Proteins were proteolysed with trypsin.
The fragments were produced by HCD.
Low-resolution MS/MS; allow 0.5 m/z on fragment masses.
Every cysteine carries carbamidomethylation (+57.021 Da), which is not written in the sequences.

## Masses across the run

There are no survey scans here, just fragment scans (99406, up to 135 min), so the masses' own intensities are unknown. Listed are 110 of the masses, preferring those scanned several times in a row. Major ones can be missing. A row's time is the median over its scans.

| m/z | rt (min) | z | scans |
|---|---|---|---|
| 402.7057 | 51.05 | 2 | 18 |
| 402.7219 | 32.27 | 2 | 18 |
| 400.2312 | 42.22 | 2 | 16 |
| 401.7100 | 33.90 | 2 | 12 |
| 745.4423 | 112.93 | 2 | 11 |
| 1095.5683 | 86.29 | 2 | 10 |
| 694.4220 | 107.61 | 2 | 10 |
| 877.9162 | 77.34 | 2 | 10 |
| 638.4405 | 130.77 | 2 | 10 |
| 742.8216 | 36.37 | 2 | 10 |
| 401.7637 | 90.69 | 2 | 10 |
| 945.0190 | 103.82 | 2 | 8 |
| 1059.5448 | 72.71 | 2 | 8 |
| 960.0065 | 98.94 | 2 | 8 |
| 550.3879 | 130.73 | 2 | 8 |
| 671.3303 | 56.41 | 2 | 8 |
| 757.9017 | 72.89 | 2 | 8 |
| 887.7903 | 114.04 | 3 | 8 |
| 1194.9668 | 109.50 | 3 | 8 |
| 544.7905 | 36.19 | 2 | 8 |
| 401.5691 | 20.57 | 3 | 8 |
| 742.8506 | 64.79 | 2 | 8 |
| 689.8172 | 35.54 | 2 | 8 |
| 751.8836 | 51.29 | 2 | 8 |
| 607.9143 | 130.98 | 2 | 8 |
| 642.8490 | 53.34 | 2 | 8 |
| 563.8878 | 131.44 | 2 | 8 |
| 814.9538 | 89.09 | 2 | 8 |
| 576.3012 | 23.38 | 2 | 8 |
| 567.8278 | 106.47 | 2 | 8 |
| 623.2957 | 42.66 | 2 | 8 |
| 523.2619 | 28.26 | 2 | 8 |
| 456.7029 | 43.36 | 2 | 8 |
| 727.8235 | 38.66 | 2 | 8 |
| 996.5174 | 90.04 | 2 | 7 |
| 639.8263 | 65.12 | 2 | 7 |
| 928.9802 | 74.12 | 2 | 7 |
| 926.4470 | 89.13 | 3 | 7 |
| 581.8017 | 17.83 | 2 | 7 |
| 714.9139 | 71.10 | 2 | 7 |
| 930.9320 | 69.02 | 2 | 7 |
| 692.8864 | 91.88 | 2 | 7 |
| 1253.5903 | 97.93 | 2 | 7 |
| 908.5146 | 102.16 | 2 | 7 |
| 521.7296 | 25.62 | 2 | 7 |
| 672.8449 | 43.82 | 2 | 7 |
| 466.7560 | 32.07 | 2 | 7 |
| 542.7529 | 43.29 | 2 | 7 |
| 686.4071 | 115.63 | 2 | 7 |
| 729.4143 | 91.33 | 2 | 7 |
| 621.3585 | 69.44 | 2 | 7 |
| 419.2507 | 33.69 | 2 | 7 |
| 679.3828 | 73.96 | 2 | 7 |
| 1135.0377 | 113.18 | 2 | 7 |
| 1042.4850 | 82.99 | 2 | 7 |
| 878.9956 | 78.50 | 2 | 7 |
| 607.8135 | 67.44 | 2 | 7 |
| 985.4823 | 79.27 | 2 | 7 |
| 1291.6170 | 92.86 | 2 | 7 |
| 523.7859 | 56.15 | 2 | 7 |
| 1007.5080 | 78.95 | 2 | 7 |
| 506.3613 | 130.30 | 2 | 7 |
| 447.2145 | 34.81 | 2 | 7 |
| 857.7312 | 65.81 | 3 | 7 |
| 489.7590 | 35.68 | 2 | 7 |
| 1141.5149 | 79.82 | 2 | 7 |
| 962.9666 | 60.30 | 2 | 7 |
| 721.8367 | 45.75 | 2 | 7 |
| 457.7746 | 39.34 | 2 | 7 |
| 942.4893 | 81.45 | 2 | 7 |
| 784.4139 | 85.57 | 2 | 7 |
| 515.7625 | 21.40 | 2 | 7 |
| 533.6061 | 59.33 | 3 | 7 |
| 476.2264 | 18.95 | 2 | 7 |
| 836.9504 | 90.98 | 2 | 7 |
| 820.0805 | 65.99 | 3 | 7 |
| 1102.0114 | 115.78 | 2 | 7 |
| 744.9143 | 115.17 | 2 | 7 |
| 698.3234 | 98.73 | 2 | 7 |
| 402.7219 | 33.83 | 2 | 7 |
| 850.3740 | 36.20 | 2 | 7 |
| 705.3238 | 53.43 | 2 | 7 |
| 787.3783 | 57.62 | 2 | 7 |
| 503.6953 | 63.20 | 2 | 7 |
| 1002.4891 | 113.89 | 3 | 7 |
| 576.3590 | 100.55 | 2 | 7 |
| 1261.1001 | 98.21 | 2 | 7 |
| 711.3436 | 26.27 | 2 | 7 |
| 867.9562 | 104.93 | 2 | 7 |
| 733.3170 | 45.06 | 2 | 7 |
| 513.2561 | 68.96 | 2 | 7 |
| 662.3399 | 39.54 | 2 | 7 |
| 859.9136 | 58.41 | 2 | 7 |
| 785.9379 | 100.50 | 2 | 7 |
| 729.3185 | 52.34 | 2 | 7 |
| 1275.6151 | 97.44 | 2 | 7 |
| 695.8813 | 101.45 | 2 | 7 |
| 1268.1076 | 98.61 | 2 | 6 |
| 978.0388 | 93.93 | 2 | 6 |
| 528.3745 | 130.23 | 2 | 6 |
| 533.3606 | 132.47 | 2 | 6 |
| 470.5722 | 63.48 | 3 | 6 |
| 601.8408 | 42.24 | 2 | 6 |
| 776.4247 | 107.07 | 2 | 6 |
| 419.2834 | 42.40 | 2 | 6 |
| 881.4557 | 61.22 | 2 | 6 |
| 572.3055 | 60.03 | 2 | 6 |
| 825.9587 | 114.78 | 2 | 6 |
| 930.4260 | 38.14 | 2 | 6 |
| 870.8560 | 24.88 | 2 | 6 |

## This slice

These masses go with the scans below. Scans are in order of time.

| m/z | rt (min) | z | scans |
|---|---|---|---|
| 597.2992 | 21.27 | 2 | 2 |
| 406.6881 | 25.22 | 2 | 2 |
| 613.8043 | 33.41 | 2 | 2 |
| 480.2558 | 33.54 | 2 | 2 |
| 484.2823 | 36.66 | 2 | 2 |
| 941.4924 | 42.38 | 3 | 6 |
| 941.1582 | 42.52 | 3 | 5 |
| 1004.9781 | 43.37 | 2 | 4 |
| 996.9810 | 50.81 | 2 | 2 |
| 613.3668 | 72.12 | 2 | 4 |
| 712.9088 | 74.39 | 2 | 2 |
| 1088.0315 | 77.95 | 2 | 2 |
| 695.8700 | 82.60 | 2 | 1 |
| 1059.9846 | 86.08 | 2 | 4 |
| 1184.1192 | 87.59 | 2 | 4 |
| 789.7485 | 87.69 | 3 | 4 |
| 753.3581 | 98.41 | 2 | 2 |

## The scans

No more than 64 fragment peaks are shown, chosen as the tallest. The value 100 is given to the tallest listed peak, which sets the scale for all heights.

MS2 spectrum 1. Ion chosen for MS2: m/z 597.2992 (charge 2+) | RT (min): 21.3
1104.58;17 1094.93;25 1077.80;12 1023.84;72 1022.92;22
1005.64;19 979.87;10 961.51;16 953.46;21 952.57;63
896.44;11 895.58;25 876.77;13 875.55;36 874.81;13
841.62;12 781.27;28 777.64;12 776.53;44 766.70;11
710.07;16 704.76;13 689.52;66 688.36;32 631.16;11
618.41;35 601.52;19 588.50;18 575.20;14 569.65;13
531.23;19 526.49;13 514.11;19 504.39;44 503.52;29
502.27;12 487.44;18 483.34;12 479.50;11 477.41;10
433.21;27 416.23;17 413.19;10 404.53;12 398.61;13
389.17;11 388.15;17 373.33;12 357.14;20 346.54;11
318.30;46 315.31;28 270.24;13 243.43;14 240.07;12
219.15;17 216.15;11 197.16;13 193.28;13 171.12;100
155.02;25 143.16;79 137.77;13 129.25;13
Rank 1: VAAGNYNANATK
Confidence in the match: secure, 99%
Also possible: n/a
Annotated peaks: y1-H2O at 129.25, a2 at 143.16, b2 at 171.12, b5 at 413.19, y4-NH3 at 416.23, y4 at 433.21, y5-NH3 at 487.44, y5 at 504.39, precursor-H2O^2 at 588.50, y6 at 618.41, b9 at 875.55, y8 at 895.58, y8+i at 896.44, y9 at 952.57, y9+i at 953.46, y10 at 1023.84

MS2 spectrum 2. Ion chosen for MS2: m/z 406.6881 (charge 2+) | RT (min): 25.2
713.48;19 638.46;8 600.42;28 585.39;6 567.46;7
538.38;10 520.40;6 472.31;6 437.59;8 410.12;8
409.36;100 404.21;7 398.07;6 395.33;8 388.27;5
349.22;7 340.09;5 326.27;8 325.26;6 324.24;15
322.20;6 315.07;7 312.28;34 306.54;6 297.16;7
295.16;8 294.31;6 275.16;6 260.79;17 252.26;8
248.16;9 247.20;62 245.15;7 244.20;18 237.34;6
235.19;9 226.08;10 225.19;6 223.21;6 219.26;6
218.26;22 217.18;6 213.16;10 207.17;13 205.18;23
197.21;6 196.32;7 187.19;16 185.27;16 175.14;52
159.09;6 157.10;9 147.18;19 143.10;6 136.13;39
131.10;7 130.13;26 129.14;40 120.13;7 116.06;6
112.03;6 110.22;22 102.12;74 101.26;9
Rank 1: no confident match

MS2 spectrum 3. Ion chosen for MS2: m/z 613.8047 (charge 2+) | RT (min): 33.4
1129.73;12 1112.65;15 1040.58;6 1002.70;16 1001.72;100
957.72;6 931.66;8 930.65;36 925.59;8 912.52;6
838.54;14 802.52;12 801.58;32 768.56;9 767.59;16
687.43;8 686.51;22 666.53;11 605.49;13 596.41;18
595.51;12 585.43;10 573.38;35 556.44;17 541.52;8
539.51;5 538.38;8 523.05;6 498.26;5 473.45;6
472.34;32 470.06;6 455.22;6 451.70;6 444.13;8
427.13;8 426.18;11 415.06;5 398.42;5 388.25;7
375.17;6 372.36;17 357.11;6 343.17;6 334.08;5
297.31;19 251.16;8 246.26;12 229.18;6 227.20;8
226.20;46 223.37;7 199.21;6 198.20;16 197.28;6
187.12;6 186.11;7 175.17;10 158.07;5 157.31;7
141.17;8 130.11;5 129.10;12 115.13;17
Rank 1: PQAEDITPEAR
Confidence in the match: secure, 99%
Also possible: n/a
Annotated peaks: y1-H2O at 157.31, y1 at 175.17, a2 at 198.20, b2 at 226.20, y2-NH3 at 229.18, y2 at 246.26, b3 at 297.31, y3 at 375.17, a4 at 398.42, b4 at 426.18, y4 at 472.34, y4+i at 473.45, y5-NH3 or y10-H2O^2 at 556.44, y5 at 573.38, y6 at 686.51, y6+i at 687.43, y7 at 801.58, y7+i at 802.52, y8-H2O at 912.52, y8 at 930.65, y8+i at 931.66, y9 at 1001.72, y9+i at 1002.70, y10-NH3 at 1112.65, y10 at 1129.73

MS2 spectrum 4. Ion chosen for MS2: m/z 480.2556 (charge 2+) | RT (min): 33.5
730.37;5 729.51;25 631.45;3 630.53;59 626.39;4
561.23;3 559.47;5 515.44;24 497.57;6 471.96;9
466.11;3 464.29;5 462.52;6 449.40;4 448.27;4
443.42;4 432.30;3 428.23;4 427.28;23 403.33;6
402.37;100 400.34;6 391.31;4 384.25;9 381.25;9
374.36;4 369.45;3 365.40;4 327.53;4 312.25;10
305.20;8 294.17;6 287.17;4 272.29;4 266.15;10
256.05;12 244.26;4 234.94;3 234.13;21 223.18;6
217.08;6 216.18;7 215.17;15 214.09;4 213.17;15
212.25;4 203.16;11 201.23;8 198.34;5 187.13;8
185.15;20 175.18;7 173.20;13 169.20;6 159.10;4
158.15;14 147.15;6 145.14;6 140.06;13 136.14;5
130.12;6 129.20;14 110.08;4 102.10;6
Rank 1: ETVDIPASK
Confidence in the match: secure, 99%
Also possible: n/a
Annotated peaks: a1 at 102.10, y1-H2O at 129.20, y1 at 147.15, a2 at 203.16, b2-H2O at 213.17, y2 at 234.13, y3 at 305.20, b3-H2O at 312.25, y4-H2O at 384.25, y4 at 402.37, y4+i at 403.33, b4-H2O at 427.28, b4-H2O+i at 428.23, y5 at 515.44, y6 at 630.53, y6+i at 631.45, y7 at 729.51, y7+i at 730.37

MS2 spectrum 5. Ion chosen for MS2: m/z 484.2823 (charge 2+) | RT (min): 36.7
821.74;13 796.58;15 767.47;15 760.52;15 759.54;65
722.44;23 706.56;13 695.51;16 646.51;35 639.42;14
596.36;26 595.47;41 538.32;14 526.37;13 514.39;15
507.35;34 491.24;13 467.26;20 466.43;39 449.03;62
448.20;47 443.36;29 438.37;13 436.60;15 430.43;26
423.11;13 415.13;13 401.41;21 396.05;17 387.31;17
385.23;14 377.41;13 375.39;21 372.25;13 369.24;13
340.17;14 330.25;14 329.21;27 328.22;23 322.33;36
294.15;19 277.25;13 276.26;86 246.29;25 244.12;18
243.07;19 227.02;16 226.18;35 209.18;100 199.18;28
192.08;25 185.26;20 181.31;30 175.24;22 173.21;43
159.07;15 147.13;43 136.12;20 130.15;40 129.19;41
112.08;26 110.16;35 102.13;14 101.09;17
Rank 1: AHLTDLAVK
Confidence in the match: secure, 99%
Also possible: n/a
Annotated peaks: H immonium at 110.16, y1-H2O at 129.19, y1 at 147.13, a2 at 181.31, b2 at 209.18, y2 at 246.29, b3 at 322.33, y4 at 430.43, y8^2 at 449.03, b5 at 538.32, y6 at 646.51, b7 at 722.44, y7 at 759.54, y7+i at 760.52

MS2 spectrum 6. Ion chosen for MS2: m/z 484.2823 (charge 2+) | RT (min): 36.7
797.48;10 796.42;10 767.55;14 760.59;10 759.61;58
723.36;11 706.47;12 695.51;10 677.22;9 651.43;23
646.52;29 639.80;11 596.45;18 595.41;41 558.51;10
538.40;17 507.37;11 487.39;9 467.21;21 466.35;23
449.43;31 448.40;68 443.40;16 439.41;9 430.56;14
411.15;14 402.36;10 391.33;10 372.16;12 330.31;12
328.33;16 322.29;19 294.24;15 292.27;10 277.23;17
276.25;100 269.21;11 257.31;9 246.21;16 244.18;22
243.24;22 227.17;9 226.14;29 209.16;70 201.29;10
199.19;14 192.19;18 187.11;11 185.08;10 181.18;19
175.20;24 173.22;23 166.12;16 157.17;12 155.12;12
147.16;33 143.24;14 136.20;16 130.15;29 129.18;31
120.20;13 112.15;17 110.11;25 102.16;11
Same precursor as scan 5 and at about the same time. Recurring here: that scan's b2, b3, b5, y1, y2, y6 and y7.
Rank 1: AHLTDLAVK
Confidence in the match: secure, 99%
Also possible: n/a
Annotated peaks: H immonium at 110.11, y1-H2O at 129.18, y1 at 147.16, a2 at 181.18, b2 at 209.16, y2 at 246.21, a3 at 294.24, b3 at 322.29, b5 at 538.40, y6 at 646.52, b6 at 651.43, y7 at 759.61, y7+i at 760.59

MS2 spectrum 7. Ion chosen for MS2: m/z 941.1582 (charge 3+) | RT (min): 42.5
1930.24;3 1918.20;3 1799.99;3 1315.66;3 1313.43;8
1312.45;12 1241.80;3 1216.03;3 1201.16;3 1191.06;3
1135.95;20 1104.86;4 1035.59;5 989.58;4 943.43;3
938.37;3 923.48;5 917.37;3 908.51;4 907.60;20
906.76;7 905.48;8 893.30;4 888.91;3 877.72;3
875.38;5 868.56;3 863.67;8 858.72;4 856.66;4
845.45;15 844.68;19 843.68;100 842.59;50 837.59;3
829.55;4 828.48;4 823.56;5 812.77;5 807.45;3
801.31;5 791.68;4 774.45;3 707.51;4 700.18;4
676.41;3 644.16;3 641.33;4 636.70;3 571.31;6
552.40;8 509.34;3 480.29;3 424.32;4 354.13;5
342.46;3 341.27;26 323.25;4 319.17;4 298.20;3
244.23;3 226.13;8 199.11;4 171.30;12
Rank 1: TPPQQPQNPRPGQVTNTTATPTPAPPK
Confidence in the match: probable, 90%
Also possible: n/a
Annotated peaks: y3^2 or a2 at 171.30, b2 at 199.11, y2-H2O at 226.13, y2 at 244.23, y3-H2O at 323.25, y3 at 341.27, b4 at 424.32, y5 at 509.34, b5 at 552.40, y7 at 707.51, y24^3 at 842.59, y26^3 at 907.60, y18^2 at 917.37, y22^2 at 1135.95, y25^2 at 1312.45

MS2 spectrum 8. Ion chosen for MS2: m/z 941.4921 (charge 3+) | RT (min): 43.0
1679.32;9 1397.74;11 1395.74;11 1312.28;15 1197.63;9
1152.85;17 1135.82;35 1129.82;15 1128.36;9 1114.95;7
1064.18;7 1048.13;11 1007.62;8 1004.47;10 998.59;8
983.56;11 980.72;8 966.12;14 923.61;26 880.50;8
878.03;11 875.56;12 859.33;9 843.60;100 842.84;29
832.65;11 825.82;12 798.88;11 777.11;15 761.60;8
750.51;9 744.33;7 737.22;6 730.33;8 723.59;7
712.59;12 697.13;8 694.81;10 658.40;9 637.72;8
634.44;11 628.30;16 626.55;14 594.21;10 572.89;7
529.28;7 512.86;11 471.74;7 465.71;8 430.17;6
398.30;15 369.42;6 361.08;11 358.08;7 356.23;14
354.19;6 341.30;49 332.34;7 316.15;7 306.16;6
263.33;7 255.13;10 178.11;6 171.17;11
Rank 1: TPPQQPQNPRPGQVTNTTATPTPAPPK with an M+1 precursor
Confidence in the match: favoured, 80%
Also possible: anything else [outside chance, 20%]
Annotated peaks: a2 or y3^2 at 171.17, y5^2 at 255.13, y3 at 341.30, y7^2 at 354.19, b10^2 at 572.89, y24^3 at 842.84, y25^3 at 875.56, y19^2 at 966.12, y10 at 980.72, b19-H2O^2 at 998.59, b19^2 at 1007.62, y22^2 at 1135.82, y25^2 at 1312.28, y14 at 1395.74

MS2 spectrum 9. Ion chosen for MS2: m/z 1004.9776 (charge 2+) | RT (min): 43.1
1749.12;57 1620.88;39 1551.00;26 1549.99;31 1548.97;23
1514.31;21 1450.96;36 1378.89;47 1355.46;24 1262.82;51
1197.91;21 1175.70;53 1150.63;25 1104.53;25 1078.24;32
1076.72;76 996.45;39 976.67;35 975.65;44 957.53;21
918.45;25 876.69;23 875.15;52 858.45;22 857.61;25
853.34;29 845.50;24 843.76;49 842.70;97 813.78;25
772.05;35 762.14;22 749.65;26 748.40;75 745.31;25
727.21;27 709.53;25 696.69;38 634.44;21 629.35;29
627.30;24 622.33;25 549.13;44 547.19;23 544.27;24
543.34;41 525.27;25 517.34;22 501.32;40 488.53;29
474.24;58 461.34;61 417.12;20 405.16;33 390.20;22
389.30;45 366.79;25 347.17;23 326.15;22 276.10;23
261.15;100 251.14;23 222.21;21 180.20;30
Rank 1: IM[Oxidation]QATADSVTVQTADGEQK
Confidence in the match: secure, 99%
Also possible: n/a
Annotated peaks: b2 at 261.15, b3 at 389.30, y4 at 461.34, y9^2 at 488.53, b5-H2O at 543.34, y6-H2O at 629.35, y7 at 748.40, y17^2 at 875.15, y8 at 876.69, y9-H2O at 957.53, y9 at 975.65, y9+i at 976.67, precursor-H2O^2 at 996.45, y10 at 1076.72, y11 at 1175.70, y12 at 1262.82, b15 at 1548.97, y15 at 1549.99, y15+i at 1551.00, y16 at 1620.88, y17 at 1749.12

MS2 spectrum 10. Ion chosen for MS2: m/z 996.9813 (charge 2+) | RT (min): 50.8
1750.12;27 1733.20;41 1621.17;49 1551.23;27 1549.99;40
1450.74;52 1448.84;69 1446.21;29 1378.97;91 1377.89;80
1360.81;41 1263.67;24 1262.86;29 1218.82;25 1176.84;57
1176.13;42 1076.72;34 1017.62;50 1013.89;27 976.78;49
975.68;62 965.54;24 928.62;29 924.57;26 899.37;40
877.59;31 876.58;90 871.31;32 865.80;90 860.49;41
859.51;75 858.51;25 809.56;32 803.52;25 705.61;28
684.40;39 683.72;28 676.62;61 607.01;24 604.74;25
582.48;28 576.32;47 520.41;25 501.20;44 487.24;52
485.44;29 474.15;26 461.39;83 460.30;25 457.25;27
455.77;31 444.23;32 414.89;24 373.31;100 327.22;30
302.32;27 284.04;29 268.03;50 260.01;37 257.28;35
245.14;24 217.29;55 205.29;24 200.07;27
Relative to scan 9, this peptide measures about 15.99 Da lighter. Recurring here: scan 9's y4, y8, y9, y10, y12, y15 and y16. Shifted by that mass: that scan's b2 to 245.14, b3 to 373.31.
Rank 1: IMQATADSVTVQTADGEQK
Confidence in the match: secure, 99%
Also possible: n/a
Annotated peaks: a2 at 217.29, b2 at 245.14, y2-H2O at 257.28, b3 at 373.31, b4 at 444.23, y4 at 461.39, y5 at 576.32, y8-H2O at 858.51, y8 at 876.58, y8+i at 877.59, y9 at 975.68, y9+i at 976.78, y10 at 1076.72, y12 at 1262.86, y12+i at 1263.67, y13 at 1377.89, y14 at 1448.84, y15 at 1549.99, y16 at 1621.17

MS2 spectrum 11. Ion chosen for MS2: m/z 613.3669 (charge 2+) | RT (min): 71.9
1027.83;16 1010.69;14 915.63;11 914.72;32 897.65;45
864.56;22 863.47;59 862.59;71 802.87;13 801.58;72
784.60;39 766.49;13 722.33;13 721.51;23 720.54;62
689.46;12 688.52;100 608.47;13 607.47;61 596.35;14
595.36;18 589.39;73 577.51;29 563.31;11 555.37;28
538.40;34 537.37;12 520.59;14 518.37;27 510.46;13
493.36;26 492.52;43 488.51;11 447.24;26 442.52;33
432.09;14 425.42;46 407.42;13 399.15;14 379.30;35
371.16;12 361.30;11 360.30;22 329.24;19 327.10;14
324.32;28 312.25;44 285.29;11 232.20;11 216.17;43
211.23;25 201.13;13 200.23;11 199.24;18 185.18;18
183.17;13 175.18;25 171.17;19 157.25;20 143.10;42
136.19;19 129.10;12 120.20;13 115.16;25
Rank 1: TPLLLVAASGGAR
Confidence in the match: secure, 99%
Also possible: n/a
Annotated peaks: y1-H2O at 157.25, a2 at 171.17, y1 at 175.18, b2 at 199.24, y3-H2O at 285.29, b3 at 312.25, y4 at 360.30, b4-H2O at 407.42, b4 at 425.42, y5 at 447.24, a5 at 510.46, y6 at 518.37, b5 at 538.40, y7 at 589.39, y8 at 688.52, y8+i at 689.46, y9 at 801.58, y10 at 914.72, y10+i at 915.63, y11-NH3 at 1010.69, y11 at 1027.83

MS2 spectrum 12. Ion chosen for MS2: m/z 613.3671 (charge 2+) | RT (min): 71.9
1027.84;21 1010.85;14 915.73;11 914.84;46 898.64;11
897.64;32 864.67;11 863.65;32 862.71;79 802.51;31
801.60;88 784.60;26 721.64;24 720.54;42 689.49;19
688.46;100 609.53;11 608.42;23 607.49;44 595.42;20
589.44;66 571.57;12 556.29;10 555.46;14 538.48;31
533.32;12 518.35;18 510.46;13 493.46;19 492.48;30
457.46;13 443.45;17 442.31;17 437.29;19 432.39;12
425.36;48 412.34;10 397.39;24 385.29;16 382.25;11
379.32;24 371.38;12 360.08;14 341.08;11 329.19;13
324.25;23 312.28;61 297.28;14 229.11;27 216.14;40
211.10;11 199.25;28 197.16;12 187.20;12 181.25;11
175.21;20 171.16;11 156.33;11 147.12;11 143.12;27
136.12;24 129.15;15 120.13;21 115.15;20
The same precursor as scan 11 and at about the same time. Recurring here: scan 11's b5, y1, y6, y7, y8, y9, y10 and y11.
Rank 1: TPLLLVAASGGAR
Confidence in the match: secure, 99%
Also possible: n/a
Annotated peaks: a2 at 171.16, y1 at 175.21, b2-H2O at 181.25, b2 at 199.25, b3 at 312.28, a4 at 397.39, b4 at 425.36, a5 at 510.46, y6 at 518.35, b5 at 538.48, y7 at 589.44, y8 at 688.46, y8+i at 689.49, y9 at 801.60, y9+i at 802.51, y10-NH3 at 897.64, y10-NH3+i at 898.64, y10 at 914.84, y10+i at 915.73, y11 at 1027.84

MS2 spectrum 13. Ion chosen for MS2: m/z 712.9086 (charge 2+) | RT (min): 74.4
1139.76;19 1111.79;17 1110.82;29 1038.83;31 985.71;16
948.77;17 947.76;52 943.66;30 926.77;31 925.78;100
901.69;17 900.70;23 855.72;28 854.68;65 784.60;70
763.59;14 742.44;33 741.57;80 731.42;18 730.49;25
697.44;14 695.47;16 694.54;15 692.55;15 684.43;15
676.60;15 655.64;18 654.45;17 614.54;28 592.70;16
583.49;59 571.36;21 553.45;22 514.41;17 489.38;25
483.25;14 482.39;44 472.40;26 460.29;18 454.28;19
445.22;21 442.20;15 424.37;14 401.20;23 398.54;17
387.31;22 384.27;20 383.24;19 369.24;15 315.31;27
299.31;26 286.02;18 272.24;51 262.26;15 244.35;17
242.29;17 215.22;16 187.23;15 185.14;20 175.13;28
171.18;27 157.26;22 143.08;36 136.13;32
Rank 1: AVDTLALSATPIPR
Confidence in the match: secure, 99%
Also possible: n/a
Annotated peaks: a2 at 143.08, y1-H2O at 157.26, b2 at 171.18, y1 at 175.13, y2 at 272.24, b3 at 286.02, b4-H2O at 369.24, b4 at 387.31, a5 at 472.40, y4 at 482.39, y4+i at 483.25, b6-H2O at 553.45, b6 at 571.36, y5 at 583.49, y6 at 654.45, b7 at 684.43, y7 at 741.57, y7+i at 742.44, y8 at 854.68, y8+i at 855.72, y9 at 925.78, y9+i at 926.77, b10 at 943.66, y10 at 1038.83, y11 at 1139.76

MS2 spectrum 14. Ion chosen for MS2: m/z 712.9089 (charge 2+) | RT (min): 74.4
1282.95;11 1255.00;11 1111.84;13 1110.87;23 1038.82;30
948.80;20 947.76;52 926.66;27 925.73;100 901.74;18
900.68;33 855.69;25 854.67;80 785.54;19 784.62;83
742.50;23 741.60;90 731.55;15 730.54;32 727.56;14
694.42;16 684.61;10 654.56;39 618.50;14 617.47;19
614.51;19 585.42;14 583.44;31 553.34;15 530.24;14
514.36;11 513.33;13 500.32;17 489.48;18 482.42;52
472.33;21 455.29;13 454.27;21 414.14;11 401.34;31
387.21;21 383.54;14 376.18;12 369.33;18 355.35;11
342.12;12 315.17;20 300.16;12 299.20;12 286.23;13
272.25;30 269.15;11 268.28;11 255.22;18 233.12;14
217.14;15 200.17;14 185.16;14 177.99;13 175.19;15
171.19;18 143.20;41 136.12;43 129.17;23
Same precursor as scan 13 and at about the same time. Recurring here: that scan's y2, y4, y5, y6, y7, y8, y9 and y10.
Rank 1: AVDTLALSATPIPR
Confidence in the match: secure, 99%
Also possible: n/a
Annotated peaks: a2 at 143.20, b2 at 171.19, y1 at 175.19, b3-H2O at 268.28, y2 at 272.25, b3 at 286.23, b4-H2O at 369.33, b4 at 387.21, a5 at 472.33, y4 at 482.42, b5 at 500.32, y5 at 583.44, y6 at 654.56, b7 at 684.61, y7 at 741.60, y7+i at 742.50, y8 at 854.67, y8+i at 855.69, y9 at 925.73, y9+i at 926.66, y10 at 1038.82

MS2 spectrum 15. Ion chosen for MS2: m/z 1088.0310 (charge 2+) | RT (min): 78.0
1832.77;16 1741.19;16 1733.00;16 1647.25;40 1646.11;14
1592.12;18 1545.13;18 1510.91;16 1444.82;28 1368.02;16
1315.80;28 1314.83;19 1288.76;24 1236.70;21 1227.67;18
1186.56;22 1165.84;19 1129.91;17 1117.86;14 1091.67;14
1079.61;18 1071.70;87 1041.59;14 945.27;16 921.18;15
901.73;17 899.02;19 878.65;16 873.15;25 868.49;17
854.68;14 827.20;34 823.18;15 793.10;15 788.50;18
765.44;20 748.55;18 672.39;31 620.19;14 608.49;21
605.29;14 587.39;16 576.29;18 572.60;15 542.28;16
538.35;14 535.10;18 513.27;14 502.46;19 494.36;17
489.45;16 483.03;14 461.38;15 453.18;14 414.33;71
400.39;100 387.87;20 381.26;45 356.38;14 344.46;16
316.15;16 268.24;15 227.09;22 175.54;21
Rank 1: SGNGTITTESGVLSQAQYSFK
Confidence in the match: probable, 90%
Also possible: n/a
Annotated peaks: b4 at 316.15, y3 at 381.26, b5-NH3 at 400.39, a6 at 502.46, b6-NH3 at 513.27, y5 at 672.39, y9 at 1071.70, y11 at 1227.67, y12 at 1314.83, y15 at 1646.11

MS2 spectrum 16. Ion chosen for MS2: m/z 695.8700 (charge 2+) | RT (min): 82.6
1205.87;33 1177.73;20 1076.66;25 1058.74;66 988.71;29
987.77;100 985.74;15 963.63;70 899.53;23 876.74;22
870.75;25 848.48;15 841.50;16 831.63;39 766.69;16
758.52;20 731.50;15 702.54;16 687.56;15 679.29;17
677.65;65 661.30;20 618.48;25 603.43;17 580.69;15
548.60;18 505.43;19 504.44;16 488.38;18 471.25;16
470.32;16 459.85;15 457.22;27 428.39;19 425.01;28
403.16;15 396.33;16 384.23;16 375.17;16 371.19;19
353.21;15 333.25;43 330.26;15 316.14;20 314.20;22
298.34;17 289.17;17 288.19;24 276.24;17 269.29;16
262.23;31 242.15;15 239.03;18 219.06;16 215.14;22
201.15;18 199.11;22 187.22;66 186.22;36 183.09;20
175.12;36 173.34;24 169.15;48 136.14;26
Rank 1: GQFAGVEVVLESR
Confidence in the match: secure, 99%
Also possible: n/a
Annotated peaks: b2-NH3 at 169.15, y1 at 175.12, b2 at 186.22, y2 at 262.23, b3 at 333.25, y4 at 504.44, y5 at 603.43, y6 at 702.54, y7 at 831.63, y9 at 987.77, y9+i at 988.71, y10 at 1058.74, y11 at 1205.87

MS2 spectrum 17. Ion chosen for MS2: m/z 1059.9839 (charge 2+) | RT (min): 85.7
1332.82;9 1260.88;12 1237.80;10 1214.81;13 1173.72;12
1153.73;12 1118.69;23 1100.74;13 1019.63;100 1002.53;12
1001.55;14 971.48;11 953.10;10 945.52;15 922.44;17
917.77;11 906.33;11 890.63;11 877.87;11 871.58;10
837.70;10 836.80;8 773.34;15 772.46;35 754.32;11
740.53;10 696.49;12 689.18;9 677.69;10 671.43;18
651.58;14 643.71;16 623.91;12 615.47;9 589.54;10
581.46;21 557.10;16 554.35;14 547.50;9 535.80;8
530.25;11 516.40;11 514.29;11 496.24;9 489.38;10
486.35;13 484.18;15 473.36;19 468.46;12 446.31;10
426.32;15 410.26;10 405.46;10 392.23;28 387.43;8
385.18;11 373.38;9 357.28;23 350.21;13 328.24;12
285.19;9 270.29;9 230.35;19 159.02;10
Rank 1: QPGDDFEVIVPPEDGYGER
Confidence in the match: probable, 90%
Also possible: n/a
Annotated peaks: b5-NH3 at 496.24, y5 at 581.46, y6 at 696.49, b7-NH3 at 772.46, b7-NH3+i at 773.34, b8-NH3 at 871.58, y8 at 922.44, b9 or y9-H2O at 1001.55, y9 at 1019.63, b10 at 1100.74, y10 at 1118.69

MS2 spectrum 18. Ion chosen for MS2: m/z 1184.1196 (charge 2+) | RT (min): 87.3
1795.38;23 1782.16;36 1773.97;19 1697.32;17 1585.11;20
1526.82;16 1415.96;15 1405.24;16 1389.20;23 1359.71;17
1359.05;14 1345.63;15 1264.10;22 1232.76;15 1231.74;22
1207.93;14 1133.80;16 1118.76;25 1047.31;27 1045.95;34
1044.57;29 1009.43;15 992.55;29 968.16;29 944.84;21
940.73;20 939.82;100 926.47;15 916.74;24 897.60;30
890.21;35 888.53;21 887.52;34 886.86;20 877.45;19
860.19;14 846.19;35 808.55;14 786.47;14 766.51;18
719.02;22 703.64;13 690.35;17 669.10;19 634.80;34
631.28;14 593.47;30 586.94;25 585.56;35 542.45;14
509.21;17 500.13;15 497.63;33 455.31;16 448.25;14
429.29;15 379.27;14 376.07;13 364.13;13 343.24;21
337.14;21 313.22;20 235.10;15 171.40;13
Rank 1: VYLNPPVGEVSNVISQPAADAAR
Confidence in the match: probable, 90%
Also possible: n/a
Annotated peaks: a2 at 235.10, b3 at 376.07, b7-NH3 at 766.51, y19^2 at 939.82

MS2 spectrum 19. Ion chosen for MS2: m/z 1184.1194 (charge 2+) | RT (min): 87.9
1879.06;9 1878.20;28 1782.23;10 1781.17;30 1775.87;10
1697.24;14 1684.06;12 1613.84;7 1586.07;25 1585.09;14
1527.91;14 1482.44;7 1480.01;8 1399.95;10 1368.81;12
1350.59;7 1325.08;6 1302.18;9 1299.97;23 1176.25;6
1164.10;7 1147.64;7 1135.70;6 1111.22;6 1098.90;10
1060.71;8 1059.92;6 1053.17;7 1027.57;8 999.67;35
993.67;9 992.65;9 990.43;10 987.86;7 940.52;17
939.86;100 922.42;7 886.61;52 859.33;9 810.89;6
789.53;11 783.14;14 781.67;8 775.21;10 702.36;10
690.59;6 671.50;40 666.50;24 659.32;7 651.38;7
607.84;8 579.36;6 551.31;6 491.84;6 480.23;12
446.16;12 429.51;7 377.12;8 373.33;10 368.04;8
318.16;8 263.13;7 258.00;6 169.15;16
Rank 1: VYLNPPVGEVSNVISQPAADAAR
Confidence in the match: secure, 99%
Also possible: n/a
Annotated peaks: b2 at 263.13, b6-H2O at 666.50, y7 at 671.50, y8-H2O at 781.67, y9 at 886.61, y19^2 at 939.86, y20-H2O^2 at 987.86, y10 at 999.67, y21^2 at 1053.17, y11 at 1098.90, y13 at 1299.97, b13 at 1368.81, y15 at 1527.91, y16 at 1585.09, y17 at 1684.06, b16 at 1697.24, y18 at 1781.17, y18+i at 1782.23, y19 at 1878.20, y19+i at 1879.06

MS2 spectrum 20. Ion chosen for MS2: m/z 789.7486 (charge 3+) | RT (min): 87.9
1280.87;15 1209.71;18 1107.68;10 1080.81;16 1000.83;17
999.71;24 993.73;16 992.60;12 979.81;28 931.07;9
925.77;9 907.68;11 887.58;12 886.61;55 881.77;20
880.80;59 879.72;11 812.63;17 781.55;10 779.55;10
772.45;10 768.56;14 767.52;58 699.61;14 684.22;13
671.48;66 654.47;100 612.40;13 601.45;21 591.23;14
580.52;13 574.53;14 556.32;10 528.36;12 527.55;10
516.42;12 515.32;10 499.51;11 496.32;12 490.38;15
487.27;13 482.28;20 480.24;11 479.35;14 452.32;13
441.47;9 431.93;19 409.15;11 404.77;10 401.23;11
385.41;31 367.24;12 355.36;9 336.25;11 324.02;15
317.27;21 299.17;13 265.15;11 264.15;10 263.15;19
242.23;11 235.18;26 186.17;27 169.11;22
The same neutral mass as scan 19, in a different charge state and at about the same time. Recurring here: that scan's b2, y7, y9 and y10.
Rank 1: VYLNPPVGEVSNVISQPAADAAR
Confidence in the match: probable, 90%
Also possible: n/a
Annotated peaks: a2 at 235.18, b2 at 263.15, y3 at 317.27, y7^2 at 336.25, b4 at 490.38, y6-H2O at 556.32, y6 at 574.53, y7-NH3 at 654.47, y7 at 671.48, y8-H2O at 781.55, y9 at 886.61, y9+i at 887.58, y10 at 999.71, y10+i at 1000.83

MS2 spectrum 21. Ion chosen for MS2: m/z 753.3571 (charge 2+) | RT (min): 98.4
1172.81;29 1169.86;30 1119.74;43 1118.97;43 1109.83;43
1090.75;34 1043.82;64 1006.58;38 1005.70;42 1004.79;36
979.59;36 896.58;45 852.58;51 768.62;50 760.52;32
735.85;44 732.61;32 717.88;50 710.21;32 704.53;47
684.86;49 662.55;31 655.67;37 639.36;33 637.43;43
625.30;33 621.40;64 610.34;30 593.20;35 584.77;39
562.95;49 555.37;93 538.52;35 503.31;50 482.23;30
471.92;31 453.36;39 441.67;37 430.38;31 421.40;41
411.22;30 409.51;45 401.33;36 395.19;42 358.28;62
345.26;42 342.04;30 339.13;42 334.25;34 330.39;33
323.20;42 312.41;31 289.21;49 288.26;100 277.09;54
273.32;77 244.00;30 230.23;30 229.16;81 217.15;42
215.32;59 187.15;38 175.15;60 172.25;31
Rank 1: DAFEFQM[Oxidation]LYGIR
Confidence in the match: secure, 99%
Also possible: n/a
Annotated peaks: y1 at 175.15, b2 at 187.15, y2 at 288.26, b3 at 334.25, y3 at 345.26, b5 at 610.34, y5 at 621.40, y6 at 768.62, y7 at 896.58, y9 at 1172.81

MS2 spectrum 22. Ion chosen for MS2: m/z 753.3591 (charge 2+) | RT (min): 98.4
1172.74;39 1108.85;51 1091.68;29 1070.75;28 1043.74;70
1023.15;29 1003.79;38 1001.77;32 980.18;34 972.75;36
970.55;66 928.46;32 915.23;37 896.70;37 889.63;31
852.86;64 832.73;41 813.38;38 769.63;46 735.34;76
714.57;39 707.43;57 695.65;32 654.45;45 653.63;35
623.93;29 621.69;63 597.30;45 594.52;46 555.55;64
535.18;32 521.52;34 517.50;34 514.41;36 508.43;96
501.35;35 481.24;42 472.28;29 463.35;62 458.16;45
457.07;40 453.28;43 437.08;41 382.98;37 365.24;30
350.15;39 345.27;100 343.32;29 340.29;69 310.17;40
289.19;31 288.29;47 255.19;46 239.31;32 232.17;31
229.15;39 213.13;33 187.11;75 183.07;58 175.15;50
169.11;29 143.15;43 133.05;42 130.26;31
Same precursor as scan 21 and at about the same time. The peaks in common include that scan's b2, y1, y2, y3, y5, y7 and y9.
Rank 1: DAFEFQM[Oxidation]LYGIR
Confidence in the match: secure, 99%
Also possible: n/a
Annotated peaks: b2-H2O at 169.11, y1 at 175.15, b2 at 187.11, y2 at 288.29, y3 at 345.27, b4 at 463.35, y4 at 508.43, y5 at 621.69, y7 at 896.70, y8 at 1043.74, y9 at 1172.74

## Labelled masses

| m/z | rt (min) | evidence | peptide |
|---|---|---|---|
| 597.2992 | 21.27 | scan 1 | VAAGNYNANATK |
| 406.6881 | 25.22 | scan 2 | unknown |
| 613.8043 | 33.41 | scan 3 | PQAEDITPEAR |
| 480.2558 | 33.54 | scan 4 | ETVDIPASK |
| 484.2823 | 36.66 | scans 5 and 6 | AHLTDLAVK |
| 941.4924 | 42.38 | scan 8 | TPPQQPQNPRPGQVTNTTATPTPAPPK with an M+1 precursor (uncertain) |
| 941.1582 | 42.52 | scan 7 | TPPQQPQNPRPGQVTNTTATPTPAPPK |
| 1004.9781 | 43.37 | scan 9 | IM[Oxidation]QATADSVTVQTADGEQK |
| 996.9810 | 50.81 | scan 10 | IMQATADSVTVQTADGEQK |
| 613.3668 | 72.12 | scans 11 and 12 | TPLLLVAASGGAR |
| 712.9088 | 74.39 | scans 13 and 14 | AVDTLALSATPIPR |
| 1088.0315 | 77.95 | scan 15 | SGNGTITTESGVLSQAQYSFK |
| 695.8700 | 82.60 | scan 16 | GQFAGVEVVLESR |
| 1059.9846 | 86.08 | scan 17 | QPGDDFEVIVPPEDGYGER |
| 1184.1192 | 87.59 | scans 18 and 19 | VYLNPPVGEVSNVISQPAADAAR |
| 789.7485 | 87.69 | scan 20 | VYLNPPVGEVSNVISQPAADAAR |
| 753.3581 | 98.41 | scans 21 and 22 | DAFEFQM[Oxidation]LYGIR |